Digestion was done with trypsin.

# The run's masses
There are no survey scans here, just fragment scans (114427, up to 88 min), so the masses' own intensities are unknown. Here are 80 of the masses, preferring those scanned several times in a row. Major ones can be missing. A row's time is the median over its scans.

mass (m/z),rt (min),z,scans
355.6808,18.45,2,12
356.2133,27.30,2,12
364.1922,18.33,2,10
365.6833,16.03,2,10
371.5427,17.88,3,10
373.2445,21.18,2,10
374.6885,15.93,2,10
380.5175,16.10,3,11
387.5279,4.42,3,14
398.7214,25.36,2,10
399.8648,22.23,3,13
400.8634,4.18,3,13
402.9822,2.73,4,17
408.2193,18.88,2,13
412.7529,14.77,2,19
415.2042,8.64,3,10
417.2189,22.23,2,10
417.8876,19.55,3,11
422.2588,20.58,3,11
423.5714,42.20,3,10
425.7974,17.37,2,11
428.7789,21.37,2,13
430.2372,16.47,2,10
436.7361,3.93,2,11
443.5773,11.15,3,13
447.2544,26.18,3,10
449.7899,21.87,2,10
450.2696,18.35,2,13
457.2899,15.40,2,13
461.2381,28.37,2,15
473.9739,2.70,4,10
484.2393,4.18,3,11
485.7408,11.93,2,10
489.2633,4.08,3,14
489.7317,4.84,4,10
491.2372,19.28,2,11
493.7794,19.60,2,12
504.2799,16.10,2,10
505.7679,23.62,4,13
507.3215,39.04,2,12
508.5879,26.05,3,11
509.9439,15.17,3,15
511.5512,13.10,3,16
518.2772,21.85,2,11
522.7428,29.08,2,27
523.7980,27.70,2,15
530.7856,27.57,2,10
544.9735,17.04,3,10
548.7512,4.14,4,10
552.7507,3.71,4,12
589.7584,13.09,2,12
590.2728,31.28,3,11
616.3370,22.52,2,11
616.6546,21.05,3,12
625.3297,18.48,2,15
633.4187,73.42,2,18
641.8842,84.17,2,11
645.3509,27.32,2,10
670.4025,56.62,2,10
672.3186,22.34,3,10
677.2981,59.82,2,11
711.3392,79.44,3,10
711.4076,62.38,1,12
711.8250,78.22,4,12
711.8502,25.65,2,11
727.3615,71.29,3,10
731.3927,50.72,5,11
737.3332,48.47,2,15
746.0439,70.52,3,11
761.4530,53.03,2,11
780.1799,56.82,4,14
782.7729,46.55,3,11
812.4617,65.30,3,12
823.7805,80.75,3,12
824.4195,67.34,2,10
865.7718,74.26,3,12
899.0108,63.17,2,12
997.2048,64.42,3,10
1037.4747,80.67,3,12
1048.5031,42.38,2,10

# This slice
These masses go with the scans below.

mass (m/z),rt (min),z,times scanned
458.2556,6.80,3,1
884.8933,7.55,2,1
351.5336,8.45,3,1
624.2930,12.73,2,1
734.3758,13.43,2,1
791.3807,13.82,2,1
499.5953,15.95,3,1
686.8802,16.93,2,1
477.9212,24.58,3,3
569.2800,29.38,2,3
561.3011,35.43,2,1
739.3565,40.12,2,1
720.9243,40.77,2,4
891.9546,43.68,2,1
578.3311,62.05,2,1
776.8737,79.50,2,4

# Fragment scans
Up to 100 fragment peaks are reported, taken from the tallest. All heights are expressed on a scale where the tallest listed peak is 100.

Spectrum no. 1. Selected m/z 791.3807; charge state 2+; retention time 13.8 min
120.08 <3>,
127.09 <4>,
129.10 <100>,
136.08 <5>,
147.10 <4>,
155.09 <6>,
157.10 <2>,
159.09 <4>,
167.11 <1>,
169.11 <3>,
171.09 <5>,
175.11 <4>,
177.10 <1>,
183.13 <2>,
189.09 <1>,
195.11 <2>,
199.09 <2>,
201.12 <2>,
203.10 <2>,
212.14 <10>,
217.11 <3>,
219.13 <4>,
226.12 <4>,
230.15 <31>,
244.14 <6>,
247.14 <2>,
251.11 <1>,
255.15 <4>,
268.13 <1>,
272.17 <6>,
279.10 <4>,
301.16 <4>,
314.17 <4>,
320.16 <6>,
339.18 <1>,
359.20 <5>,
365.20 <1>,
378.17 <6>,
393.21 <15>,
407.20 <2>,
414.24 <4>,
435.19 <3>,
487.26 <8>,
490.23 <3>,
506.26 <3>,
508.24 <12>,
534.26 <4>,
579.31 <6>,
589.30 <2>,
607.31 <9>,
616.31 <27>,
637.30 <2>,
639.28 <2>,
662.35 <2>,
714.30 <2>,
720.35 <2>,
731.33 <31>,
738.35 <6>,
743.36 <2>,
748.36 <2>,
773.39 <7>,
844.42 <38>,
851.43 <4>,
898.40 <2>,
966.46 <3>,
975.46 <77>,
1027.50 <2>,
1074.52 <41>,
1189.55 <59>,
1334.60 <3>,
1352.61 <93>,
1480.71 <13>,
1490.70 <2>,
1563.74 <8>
Leading candidate: TKYDVMIDEQSPR 99%
Peak labels: 136.08 -> imm(Y), 212.14 -> b2-H2O, 230.15 -> b2, 255.15 -> y2-NH3, 279.10 -> internal YD, 359.20 -> y3, 378.17 -> internal YDV, 393.21 -> b3, 487.26 -> y4, 490.23 -> b4-H2O, 506.26 -> internal KYDV, 508.24 -> b4, 579.31 -> a5, 589.30 -> b5-H2O, 607.31 -> b5, 616.31 -> y5, 731.33 -> y6, 738.35 -> b6, 844.42 -> y7, 851.43 -> b7, 966.46 -> b8, 975.46 -> y8, 1074.52 -> y9, 1189.55 -> y10, 1334.60 -> y11-H2O, 1352.61 -> y11, 1480.71 -> y12

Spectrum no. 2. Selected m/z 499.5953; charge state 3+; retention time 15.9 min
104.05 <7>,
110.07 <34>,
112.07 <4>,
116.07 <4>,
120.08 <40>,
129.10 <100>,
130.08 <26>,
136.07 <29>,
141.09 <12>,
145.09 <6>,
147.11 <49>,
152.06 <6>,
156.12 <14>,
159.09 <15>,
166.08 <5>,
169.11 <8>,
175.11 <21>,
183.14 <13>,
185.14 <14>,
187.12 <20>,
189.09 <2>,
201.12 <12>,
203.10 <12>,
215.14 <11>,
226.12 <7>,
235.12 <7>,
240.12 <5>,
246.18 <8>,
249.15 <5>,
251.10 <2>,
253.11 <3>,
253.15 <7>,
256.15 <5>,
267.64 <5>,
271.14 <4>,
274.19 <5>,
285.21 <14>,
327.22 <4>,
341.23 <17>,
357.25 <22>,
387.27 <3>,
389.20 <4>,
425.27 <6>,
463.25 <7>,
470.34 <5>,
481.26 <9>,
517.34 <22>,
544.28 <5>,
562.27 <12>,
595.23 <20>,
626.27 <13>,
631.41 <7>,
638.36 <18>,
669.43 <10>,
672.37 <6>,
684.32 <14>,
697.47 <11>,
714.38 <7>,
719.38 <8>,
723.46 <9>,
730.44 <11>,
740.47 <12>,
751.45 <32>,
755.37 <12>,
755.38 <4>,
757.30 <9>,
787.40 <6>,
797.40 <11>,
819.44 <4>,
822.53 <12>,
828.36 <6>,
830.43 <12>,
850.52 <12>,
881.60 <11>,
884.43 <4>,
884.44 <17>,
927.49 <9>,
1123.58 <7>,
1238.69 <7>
Leading candidate: GVHAM(ox)GGMAAQIPIK 85%
Peak labels: 104.05 -> imm(M), 110.07 -> imm(H), 129.10 -> a2, 271.14 -> internal AAQ, 357.25 -> y3, 470.34 -> y4, 562.27 -> b7-CH4SO, 626.27 -> b7, 669.43 -> y6, 740.47 -> y7, 757.30 -> b8, 828.36 -> b9

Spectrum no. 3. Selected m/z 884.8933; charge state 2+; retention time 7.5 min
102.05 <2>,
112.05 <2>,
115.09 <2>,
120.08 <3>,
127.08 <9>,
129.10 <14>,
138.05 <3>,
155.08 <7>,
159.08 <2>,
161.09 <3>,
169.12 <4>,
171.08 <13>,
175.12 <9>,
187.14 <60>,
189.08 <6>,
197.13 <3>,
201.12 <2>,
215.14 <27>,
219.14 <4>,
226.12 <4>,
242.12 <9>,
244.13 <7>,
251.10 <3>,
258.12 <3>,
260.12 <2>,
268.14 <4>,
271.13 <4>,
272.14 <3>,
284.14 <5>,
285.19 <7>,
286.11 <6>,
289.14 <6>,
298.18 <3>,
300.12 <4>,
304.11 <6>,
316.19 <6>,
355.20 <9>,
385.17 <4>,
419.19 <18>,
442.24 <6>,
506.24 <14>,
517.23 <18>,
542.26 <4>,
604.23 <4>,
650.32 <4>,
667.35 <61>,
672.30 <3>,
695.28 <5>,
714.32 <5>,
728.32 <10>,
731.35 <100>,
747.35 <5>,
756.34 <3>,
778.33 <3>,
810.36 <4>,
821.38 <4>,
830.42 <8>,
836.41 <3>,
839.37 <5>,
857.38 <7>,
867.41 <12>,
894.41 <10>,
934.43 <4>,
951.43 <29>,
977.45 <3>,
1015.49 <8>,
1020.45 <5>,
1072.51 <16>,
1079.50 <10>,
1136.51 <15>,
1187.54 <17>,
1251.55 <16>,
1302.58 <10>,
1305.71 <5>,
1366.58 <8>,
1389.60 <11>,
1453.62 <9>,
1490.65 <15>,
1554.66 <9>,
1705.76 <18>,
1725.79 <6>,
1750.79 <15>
Leading candidate: TITSDNGQGYPESPM(ox)R 90%
Peak labels: 175.12 -> y1, 197.13 -> b2-H2O, 215.14 -> b2, 298.18 -> b3-H2O, 304.11 -> internal TSD, 316.19 -> b3, 442.24 -> y4-CH4SO, 506.24 -> y4, 714.32 -> y6-H2O, 1251.55 -> y11, 1302.58 -> y12-CH4SO, 1366.58 -> y12, 1389.60 -> y13-CH4SO, 1453.62 -> y13, 1490.65 -> y14-CH4SO, 1554.66 -> y14

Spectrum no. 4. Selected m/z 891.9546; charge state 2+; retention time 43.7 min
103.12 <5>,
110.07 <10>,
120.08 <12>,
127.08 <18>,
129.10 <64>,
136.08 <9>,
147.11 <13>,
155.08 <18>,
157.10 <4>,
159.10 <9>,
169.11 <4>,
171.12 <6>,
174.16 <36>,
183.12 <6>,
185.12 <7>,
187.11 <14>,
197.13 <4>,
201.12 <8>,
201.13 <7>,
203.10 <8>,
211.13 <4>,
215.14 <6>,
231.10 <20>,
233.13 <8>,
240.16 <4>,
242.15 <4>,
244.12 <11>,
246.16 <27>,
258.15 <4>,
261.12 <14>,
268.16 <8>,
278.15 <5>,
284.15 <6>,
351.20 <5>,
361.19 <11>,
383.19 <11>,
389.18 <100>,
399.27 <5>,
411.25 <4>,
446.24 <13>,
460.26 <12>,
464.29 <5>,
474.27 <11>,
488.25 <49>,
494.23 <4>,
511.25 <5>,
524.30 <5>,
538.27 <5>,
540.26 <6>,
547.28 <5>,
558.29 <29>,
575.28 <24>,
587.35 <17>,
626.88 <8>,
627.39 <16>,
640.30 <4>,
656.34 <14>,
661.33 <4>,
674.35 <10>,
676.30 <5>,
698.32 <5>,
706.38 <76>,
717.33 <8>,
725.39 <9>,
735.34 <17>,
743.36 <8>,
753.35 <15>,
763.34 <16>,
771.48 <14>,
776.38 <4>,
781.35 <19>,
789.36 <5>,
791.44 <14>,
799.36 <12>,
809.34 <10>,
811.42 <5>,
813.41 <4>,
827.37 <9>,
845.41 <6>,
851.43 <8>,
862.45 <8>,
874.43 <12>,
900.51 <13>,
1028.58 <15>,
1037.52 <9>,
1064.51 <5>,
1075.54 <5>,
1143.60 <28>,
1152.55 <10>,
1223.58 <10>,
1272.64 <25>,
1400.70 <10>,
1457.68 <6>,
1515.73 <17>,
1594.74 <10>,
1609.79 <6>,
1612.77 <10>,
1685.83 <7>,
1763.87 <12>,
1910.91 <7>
Leading candidate: GPLDQEDQEAIILDAR 90%
Peak labels: 127.08 -> a2, 155.08 -> b2, 246.16 -> y2, 268.16 -> b3, 361.19 -> y3, 383.19 -> b4, 474.27 -> y4, 494.23 -> b5-NH3, 511.25 -> b5, 587.35 -> y5, 640.30 -> b6, 771.48 -> y7, 900.51 -> y8, 1028.58 -> y9, 1143.60 -> y10, 1272.64 -> y11, 1400.70 -> y12, 1515.73 -> y13

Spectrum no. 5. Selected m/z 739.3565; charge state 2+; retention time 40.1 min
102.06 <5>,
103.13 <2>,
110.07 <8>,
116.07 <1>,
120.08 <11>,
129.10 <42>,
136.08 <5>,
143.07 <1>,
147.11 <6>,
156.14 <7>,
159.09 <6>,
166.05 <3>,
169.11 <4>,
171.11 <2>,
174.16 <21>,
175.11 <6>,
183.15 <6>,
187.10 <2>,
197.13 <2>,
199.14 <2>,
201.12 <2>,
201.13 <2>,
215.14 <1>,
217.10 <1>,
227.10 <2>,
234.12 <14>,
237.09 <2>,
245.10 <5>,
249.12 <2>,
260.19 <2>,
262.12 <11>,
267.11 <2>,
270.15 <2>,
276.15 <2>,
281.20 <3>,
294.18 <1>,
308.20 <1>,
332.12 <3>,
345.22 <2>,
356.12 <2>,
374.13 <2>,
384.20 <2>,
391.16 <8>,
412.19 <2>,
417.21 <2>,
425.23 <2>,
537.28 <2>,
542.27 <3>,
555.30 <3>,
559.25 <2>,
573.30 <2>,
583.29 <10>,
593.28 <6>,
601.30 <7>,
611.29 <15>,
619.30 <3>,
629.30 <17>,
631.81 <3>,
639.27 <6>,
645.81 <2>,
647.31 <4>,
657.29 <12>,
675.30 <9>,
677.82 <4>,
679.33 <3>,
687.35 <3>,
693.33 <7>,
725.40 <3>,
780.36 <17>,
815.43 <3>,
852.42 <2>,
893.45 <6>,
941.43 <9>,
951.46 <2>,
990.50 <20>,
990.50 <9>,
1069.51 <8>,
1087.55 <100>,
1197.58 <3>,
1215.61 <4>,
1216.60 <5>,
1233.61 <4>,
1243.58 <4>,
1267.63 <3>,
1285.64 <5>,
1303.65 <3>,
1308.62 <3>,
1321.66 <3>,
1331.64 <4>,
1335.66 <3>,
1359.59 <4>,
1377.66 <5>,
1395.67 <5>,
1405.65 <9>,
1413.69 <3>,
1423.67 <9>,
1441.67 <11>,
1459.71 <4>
Leading candidate: NFEPPISFENQR 99%
Peak labels: 102.06 -> imm(E), 120.08 -> imm(F), 234.12 -> a2, 262.12 -> b2, 308.20 -> internal PPI, 374.13 -> b3-NH3, 391.16 -> b3, 693.33 -> y5, 780.36 -> y6, 893.45 -> y7, 990.50 -> y8, 1087.55 -> y9, 1216.60 -> y10

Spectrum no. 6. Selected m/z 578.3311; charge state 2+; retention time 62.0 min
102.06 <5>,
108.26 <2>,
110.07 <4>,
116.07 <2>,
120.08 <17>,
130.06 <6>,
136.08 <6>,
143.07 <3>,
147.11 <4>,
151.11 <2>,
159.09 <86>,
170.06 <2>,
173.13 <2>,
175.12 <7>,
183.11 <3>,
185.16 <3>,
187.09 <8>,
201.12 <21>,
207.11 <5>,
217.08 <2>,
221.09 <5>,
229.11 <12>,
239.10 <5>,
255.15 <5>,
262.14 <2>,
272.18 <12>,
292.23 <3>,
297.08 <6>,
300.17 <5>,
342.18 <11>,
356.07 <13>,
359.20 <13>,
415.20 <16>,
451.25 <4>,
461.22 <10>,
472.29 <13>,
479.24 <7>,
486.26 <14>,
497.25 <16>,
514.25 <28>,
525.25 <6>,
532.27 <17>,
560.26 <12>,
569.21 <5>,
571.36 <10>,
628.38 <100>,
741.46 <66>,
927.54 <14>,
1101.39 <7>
Leading candidate: DLWLGVLPSR 99%
Peak labels: 159.09 -> imm(W), 175.12 -> y1, 201.12 -> a2, 300.17 -> internal LW, 342.18 -> y3-NH3, 359.20 -> y3, 415.20 -> b3, 472.29 -> y4, 571.36 -> y5, 628.38 -> y6, 741.46 -> y7, 927.54 -> y8

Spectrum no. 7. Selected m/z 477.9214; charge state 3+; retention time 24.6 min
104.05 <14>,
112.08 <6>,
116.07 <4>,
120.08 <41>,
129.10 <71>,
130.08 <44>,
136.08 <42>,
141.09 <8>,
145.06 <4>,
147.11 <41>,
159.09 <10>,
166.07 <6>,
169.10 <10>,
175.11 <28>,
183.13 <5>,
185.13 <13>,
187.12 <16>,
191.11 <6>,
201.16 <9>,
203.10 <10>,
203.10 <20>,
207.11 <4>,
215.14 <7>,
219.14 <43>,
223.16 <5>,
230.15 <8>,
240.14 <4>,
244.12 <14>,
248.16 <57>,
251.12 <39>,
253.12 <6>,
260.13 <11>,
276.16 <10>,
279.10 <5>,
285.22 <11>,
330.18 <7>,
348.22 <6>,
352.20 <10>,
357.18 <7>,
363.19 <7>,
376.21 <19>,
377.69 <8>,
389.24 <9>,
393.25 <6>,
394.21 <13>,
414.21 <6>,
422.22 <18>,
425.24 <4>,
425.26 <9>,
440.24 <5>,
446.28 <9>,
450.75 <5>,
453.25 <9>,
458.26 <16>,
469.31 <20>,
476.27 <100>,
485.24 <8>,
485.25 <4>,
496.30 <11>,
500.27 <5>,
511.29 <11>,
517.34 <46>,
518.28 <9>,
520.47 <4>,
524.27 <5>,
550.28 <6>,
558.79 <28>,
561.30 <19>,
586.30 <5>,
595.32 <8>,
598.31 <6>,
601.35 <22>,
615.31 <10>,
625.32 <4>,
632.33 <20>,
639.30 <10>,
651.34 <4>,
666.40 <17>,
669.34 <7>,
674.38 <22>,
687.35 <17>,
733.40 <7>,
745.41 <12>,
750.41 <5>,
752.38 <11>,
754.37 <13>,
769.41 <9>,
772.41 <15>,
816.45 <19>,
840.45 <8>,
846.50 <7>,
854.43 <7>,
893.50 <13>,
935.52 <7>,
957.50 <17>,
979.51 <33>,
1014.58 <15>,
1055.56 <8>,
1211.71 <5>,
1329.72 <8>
Leading candidate: TTLHYALNELEK 99%
Peak labels: 136.08 -> imm(Y), 147.11 -> y1, 175.11 -> a2, 203.10 -> b2, 276.16 -> y2, 352.20 -> internal TLH, 357.18 -> internal LNE, 389.24 -> y3, 414.21 -> internal LHY, 453.25 -> b4, 485.25 -> internal LHYA, 500.27 -> y4-H2O, 518.28 -> y4, 550.28 -> y9-NH3^2+, 558.79 -> y9^2+, 632.33 -> y5, 669.34 -> b6-H2O, 687.35 -> b6, 745.41 -> y6, 816.45 -> y7, 979.51 -> y8

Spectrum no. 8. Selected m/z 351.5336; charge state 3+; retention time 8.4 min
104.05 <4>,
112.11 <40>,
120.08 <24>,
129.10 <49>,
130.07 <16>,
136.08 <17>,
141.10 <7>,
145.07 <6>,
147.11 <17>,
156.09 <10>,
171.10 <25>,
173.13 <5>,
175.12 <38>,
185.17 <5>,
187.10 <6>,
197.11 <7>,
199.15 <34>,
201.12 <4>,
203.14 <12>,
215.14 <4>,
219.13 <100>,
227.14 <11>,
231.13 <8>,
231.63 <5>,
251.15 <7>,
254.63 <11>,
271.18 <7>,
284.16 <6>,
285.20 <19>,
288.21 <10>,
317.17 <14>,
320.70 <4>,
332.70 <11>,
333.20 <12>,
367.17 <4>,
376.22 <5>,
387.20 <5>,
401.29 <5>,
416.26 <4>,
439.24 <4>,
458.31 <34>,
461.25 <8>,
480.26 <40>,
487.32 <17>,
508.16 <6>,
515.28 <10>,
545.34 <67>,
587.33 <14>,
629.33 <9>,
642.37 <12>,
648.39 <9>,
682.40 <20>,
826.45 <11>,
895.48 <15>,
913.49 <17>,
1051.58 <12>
Leading candidate: (+26)-ISGSHSGLIR 80%
Peak labels: 112.11 -> a1, 175.12 -> y1, 227.14 -> b2, 254.63 -> b5^2+, 271.18 -> y2-NH3, 284.16 -> b3, 288.21 -> y2, 332.70 -> y6-H2O^2+, 376.22 -> y7-H2O^2+, 401.29 -> y3, 458.31 -> y4, 545.34 -> y5, 682.40 -> y6, 826.45 -> y8, 895.48 -> y9-H2O, 913.49 -> y9

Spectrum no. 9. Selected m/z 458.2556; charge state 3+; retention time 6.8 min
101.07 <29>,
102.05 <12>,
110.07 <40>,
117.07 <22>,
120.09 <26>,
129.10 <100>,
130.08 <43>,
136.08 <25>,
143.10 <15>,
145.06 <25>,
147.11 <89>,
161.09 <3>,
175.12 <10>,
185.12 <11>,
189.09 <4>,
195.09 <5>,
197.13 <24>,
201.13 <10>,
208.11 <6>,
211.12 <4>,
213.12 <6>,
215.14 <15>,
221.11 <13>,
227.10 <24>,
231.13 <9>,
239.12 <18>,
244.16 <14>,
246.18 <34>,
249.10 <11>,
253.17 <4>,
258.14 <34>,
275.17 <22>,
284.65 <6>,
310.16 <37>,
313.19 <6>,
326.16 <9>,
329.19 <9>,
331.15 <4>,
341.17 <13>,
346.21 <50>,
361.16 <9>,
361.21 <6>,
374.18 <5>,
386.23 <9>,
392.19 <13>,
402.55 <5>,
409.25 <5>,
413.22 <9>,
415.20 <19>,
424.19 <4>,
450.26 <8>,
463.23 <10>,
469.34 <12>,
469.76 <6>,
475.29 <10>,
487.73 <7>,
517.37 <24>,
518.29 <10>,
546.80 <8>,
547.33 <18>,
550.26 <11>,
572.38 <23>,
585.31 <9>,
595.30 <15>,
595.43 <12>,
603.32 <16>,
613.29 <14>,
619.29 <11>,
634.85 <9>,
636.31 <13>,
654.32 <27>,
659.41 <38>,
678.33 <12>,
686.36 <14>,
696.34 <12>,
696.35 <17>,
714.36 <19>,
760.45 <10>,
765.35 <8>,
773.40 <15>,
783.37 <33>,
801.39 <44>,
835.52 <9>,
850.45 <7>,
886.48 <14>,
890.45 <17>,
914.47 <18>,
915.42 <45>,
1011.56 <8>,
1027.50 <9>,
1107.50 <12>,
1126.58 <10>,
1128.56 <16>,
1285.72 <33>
Leading candidate: SGNRPTTSILAQK 99%
Peak labels: 117.07 -> a2, 145.06 -> b2, 147.11 -> y1, 208.11 -> b4^2+, 258.14 -> y2-NH3, 275.17 -> y2, 313.19 -> internal LAQ, 346.21 -> y3, 392.19 -> b8-H2O^2+, 415.20 -> b4, 572.38 -> y5, 595.30 -> b6-H2O, 634.85 -> y12-NH3^2+, 659.41 -> y6, 686.36 -> a7, 696.34 -> b7-H2O, 714.36 -> b7, 760.45 -> y7, 773.40 -> a8, 783.37 -> b8-H2O, 801.39 -> b8, 886.48 -> a9, 914.47 -> b9, 1285.72 -> y12

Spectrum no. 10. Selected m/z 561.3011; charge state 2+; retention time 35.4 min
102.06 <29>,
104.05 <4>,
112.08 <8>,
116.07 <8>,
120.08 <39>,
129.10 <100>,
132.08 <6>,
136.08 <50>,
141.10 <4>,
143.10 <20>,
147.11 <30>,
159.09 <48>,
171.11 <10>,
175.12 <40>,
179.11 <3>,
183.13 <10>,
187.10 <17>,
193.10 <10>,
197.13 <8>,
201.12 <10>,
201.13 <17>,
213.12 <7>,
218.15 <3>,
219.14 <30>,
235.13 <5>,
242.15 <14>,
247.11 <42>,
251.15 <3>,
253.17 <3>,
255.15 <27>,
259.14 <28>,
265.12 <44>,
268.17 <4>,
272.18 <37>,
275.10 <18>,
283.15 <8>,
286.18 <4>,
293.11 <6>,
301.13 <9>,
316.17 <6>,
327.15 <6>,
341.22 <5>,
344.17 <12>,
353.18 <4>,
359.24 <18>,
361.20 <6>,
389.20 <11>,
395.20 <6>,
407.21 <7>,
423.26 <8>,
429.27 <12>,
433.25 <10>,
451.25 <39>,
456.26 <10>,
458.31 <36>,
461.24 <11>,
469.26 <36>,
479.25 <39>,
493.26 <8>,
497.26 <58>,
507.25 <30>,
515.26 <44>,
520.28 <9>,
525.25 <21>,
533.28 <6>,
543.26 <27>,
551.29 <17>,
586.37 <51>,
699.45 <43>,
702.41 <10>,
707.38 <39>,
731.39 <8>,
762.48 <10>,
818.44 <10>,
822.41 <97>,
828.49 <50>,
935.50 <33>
Leading candidate: EYELQVLAR picked at isotope +1 90%
Peak labels: 102.06 -> a1, 136.08 -> imm(Y), 175.12 -> y1, 265.12 -> a2, 275.10 -> b2-H2O, 293.11 -> b2, 341.22 -> internal LQV, 359.24 -> y3, 458.31 -> y4, 586.37 -> y5, 699.45 -> y6, 828.49 -> y7

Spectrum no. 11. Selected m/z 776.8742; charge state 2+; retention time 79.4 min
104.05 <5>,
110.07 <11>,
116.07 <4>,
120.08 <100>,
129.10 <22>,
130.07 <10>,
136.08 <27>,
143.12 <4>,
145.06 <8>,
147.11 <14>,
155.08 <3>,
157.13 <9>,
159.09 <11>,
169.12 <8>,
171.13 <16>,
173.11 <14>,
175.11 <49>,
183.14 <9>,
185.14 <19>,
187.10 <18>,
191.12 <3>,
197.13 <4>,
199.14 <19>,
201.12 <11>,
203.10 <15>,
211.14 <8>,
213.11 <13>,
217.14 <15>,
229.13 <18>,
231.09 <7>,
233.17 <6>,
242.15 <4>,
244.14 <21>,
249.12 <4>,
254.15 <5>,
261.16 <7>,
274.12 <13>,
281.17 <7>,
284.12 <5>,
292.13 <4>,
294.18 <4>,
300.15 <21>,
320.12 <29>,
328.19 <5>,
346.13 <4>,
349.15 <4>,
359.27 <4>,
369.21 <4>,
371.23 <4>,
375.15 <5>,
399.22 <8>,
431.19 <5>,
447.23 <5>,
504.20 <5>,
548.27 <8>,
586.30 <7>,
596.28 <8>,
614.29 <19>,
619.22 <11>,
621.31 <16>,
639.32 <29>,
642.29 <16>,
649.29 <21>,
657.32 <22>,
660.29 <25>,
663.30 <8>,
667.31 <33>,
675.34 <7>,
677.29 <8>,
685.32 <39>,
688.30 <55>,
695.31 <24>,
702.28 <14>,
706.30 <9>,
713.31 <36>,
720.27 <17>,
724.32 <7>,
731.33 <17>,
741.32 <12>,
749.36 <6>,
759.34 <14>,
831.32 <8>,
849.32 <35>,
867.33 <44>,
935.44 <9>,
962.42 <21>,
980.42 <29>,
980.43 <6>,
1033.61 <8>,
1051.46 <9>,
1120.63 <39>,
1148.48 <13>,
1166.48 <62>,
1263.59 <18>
Leading candidate: SGETEDTFIADLVVG 99%
Peak labels: 120.08 -> imm(F), 145.06 -> b2, 175.11 -> y2, 300.15 -> internal IAD, 328.19 -> internal DLV, 375.15 -> b4, 399.22 -> internal ADLV, 447.23 -> internal FIAD, 504.20 -> b5, 619.22 -> b6, 720.27 -> b7, 849.32 -> b8-H2O, 867.33 -> b8, 962.42 -> b9-H2O, 980.42 -> b9, 1051.46 -> b10, 1148.48 -> b11-H2O, 1166.48 -> b11

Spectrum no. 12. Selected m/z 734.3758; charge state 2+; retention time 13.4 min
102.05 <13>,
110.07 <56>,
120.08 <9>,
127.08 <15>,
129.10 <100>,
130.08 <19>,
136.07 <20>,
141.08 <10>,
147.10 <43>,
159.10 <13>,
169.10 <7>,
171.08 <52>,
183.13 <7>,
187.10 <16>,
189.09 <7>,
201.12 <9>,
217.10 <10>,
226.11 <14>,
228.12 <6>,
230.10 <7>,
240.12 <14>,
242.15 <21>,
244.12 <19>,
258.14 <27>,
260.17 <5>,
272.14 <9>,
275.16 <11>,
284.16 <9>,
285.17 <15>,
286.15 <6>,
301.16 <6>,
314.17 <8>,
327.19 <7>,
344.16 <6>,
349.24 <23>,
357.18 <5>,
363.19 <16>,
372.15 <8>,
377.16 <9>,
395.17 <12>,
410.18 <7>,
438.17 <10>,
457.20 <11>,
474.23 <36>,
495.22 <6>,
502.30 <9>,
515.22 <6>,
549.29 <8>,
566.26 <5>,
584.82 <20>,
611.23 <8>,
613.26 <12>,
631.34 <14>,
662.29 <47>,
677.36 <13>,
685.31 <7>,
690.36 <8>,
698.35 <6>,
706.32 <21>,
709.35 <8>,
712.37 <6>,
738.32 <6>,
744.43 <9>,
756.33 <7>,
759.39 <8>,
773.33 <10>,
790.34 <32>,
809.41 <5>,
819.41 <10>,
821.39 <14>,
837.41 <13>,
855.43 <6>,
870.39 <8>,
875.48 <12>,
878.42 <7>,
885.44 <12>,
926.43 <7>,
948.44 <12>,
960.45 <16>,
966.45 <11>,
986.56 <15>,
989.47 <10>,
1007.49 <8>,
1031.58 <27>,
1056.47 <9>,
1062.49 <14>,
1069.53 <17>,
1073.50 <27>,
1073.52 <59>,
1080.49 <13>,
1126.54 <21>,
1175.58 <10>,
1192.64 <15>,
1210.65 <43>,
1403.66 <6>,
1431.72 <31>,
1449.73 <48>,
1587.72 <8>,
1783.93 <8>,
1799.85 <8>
Leading candidate: EQHSELIENLQK 99%
Peak labels: 102.05 -> a1, 110.07 -> imm(H), 377.16 -> b3-H2O, 395.17 -> b3, 502.30 -> y4, 611.23 -> b5, 631.34 -> y5, 706.32 -> b6-H2O, 744.43 -> y6, 809.41 -> a7, 819.41 -> b7-H2O, 837.41 -> b7, 948.44 -> b8-H2O, 966.45 -> b8, 986.56 -> y8, 1062.49 -> b9-H2O, 1080.49 -> b9, 1175.58 -> b10-H2O, 1192.64 -> y10-H2O, 1210.65 -> y10

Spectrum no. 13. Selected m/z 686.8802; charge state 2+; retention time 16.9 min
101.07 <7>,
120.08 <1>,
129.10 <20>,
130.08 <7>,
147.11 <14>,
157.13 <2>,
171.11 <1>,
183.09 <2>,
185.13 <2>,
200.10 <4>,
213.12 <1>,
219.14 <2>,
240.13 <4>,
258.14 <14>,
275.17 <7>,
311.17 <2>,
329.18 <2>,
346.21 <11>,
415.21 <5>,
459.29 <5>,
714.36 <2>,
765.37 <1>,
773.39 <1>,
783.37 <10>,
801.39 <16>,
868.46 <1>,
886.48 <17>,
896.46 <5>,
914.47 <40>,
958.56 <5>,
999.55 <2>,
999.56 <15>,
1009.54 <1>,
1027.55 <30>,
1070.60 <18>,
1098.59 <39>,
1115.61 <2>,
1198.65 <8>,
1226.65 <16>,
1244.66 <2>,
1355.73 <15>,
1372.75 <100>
Same neutral mass as scan 9, in a different charge state, but 10 min later. Recurring here: scan 9's b4, b7, b8, b9, y1, y2 and y3.
Leading candidate: SGNRPTTSILAQK 99%
Peak labels: 147.11 -> y1, 200.10 -> internal AQ, 258.14 -> y2-NH3, 275.17 -> y2, 329.18 -> y3-NH3, 346.21 -> y3, 415.21 -> b4, 459.29 -> y4, 714.36 -> b7, 773.39 -> a8, 783.37 -> b8-H2O, 801.39 -> b8, 886.48 -> a9, 896.46 -> b9-H2O, 914.47 -> b9, 958.56 -> y9, 999.56 -> a10, 1009.54 -> b10-H2O, 1027.55 -> b10, 1070.60 -> a11, 1098.59 -> b11, 1198.65 -> a12, 1226.65 -> b12, 1372.75 -> p

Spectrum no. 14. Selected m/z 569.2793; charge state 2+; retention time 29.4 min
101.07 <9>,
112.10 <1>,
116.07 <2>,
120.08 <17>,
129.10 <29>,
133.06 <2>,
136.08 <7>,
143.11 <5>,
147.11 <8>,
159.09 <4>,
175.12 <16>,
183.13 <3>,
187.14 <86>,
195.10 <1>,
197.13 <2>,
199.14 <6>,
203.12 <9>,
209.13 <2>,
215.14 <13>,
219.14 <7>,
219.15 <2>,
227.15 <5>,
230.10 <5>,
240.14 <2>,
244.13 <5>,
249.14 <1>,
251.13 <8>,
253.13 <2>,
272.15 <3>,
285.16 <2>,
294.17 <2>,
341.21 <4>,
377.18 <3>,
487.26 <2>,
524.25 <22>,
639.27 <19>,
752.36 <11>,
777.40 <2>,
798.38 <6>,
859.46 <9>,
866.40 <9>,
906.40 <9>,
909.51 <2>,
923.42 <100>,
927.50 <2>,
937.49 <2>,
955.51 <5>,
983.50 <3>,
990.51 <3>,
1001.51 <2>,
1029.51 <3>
Leading candidate: TIGNLDFSDR 99%
Peak labels: 120.08 -> imm(F), 175.12 -> y1, 187.14 -> a2, 197.13 -> b2-H2O, 215.14 -> b2, 285.16 -> internal IGN, 377.18 -> y3, 524.25 -> y4, 639.27 -> y5, 752.36 -> y6, 866.40 -> y7, 906.40 -> y8-NH3, 923.42 -> y8

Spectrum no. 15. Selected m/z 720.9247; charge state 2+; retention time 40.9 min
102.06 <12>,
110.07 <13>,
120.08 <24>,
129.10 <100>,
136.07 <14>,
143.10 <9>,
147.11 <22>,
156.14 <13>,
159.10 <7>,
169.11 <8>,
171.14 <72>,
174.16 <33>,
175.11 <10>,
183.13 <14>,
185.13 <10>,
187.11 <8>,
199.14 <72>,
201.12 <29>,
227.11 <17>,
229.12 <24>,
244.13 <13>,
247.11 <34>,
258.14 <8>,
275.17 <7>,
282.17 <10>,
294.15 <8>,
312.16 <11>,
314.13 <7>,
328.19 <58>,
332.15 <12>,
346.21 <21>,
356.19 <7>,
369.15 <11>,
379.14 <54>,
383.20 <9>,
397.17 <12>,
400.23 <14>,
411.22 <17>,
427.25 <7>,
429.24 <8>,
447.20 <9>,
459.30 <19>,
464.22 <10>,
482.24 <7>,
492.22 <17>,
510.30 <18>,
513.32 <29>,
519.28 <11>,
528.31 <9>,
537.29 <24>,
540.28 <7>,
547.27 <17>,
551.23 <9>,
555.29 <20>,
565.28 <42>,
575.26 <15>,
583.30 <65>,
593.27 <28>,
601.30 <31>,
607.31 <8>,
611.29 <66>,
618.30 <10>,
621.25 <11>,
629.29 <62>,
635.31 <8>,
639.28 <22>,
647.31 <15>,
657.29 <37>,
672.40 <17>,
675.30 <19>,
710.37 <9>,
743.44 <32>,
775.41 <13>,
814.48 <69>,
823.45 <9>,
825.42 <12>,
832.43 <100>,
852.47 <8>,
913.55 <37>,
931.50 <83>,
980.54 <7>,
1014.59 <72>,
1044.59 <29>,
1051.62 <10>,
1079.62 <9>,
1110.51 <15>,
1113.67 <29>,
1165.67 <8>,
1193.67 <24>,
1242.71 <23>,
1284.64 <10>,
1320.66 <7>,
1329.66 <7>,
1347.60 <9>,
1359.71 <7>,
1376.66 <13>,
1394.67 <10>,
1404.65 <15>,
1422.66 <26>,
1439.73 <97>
Leading candidate: VVEVTVAANVLAQK 99%
Peak labels: 102.06 -> imm(E), 129.10 -> y1-H2O, 275.17 -> y2, 328.19 -> b3, 346.21 -> y3, 427.25 -> b4, 459.30 -> y4, 510.30 -> b5-H2O, 528.31 -> b5, 672.40 -> y6, 743.44 -> y7, 814.48 -> y8, 913.55 -> y9, 1014.59 -> y10, 1113.67 -> y11, 1242.71 -> y12

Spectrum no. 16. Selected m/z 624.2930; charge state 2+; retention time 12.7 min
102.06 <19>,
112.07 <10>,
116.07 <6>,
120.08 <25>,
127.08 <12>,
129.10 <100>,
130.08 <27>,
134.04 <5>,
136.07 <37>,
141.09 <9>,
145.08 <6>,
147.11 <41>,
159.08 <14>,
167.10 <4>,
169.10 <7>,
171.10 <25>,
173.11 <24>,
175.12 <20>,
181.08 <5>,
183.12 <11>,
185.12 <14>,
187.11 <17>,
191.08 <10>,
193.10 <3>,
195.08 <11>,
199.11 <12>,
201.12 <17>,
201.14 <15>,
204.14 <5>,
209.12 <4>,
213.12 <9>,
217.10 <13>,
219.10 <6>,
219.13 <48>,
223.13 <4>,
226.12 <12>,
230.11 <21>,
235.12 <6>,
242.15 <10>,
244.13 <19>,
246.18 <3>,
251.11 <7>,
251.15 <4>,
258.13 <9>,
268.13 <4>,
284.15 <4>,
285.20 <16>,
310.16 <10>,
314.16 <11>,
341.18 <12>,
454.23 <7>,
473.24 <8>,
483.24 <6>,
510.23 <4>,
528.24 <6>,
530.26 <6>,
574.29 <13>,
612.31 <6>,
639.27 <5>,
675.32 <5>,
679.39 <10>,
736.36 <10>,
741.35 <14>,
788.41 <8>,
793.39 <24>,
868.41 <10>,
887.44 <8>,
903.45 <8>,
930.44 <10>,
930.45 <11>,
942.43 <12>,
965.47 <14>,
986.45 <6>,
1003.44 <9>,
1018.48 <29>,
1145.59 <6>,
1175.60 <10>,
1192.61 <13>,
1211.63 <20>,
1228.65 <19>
Leading candidate: TQDDTLTYYK 75%
Peak labels: 136.07 -> imm(Y), 230.11 -> b2, 473.24 -> y3, 574.29 -> y4, 903.45 -> y7, 1018.48 -> y8

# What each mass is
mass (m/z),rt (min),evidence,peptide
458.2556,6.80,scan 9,SGNRPTTSILAQK
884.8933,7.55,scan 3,TITSDNGQGYPESPM(ox)R
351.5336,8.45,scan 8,(+26)-ISGSHSGLIR (uncertain)
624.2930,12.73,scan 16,TQDDTLTYYK (uncertain)
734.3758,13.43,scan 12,EQHSELIENLQK
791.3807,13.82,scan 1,TKYDVMIDEQSPR
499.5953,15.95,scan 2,GVHAM(ox)GGMAAQIPIK
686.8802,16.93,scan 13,SGNRPTTSILAQK
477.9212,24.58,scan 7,TTLHYALNELEK
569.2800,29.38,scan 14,TIGNLDFSDR
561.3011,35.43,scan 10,EYELQVLAR picked at isotope +1
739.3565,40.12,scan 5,NFEPPISFENQR
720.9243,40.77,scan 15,VVEVTVAANVLAQK
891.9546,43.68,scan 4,GPLDQEDQEAIILDAR
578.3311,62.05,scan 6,DLWLGVLPSR
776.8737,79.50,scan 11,SGETEDTFIADLVVG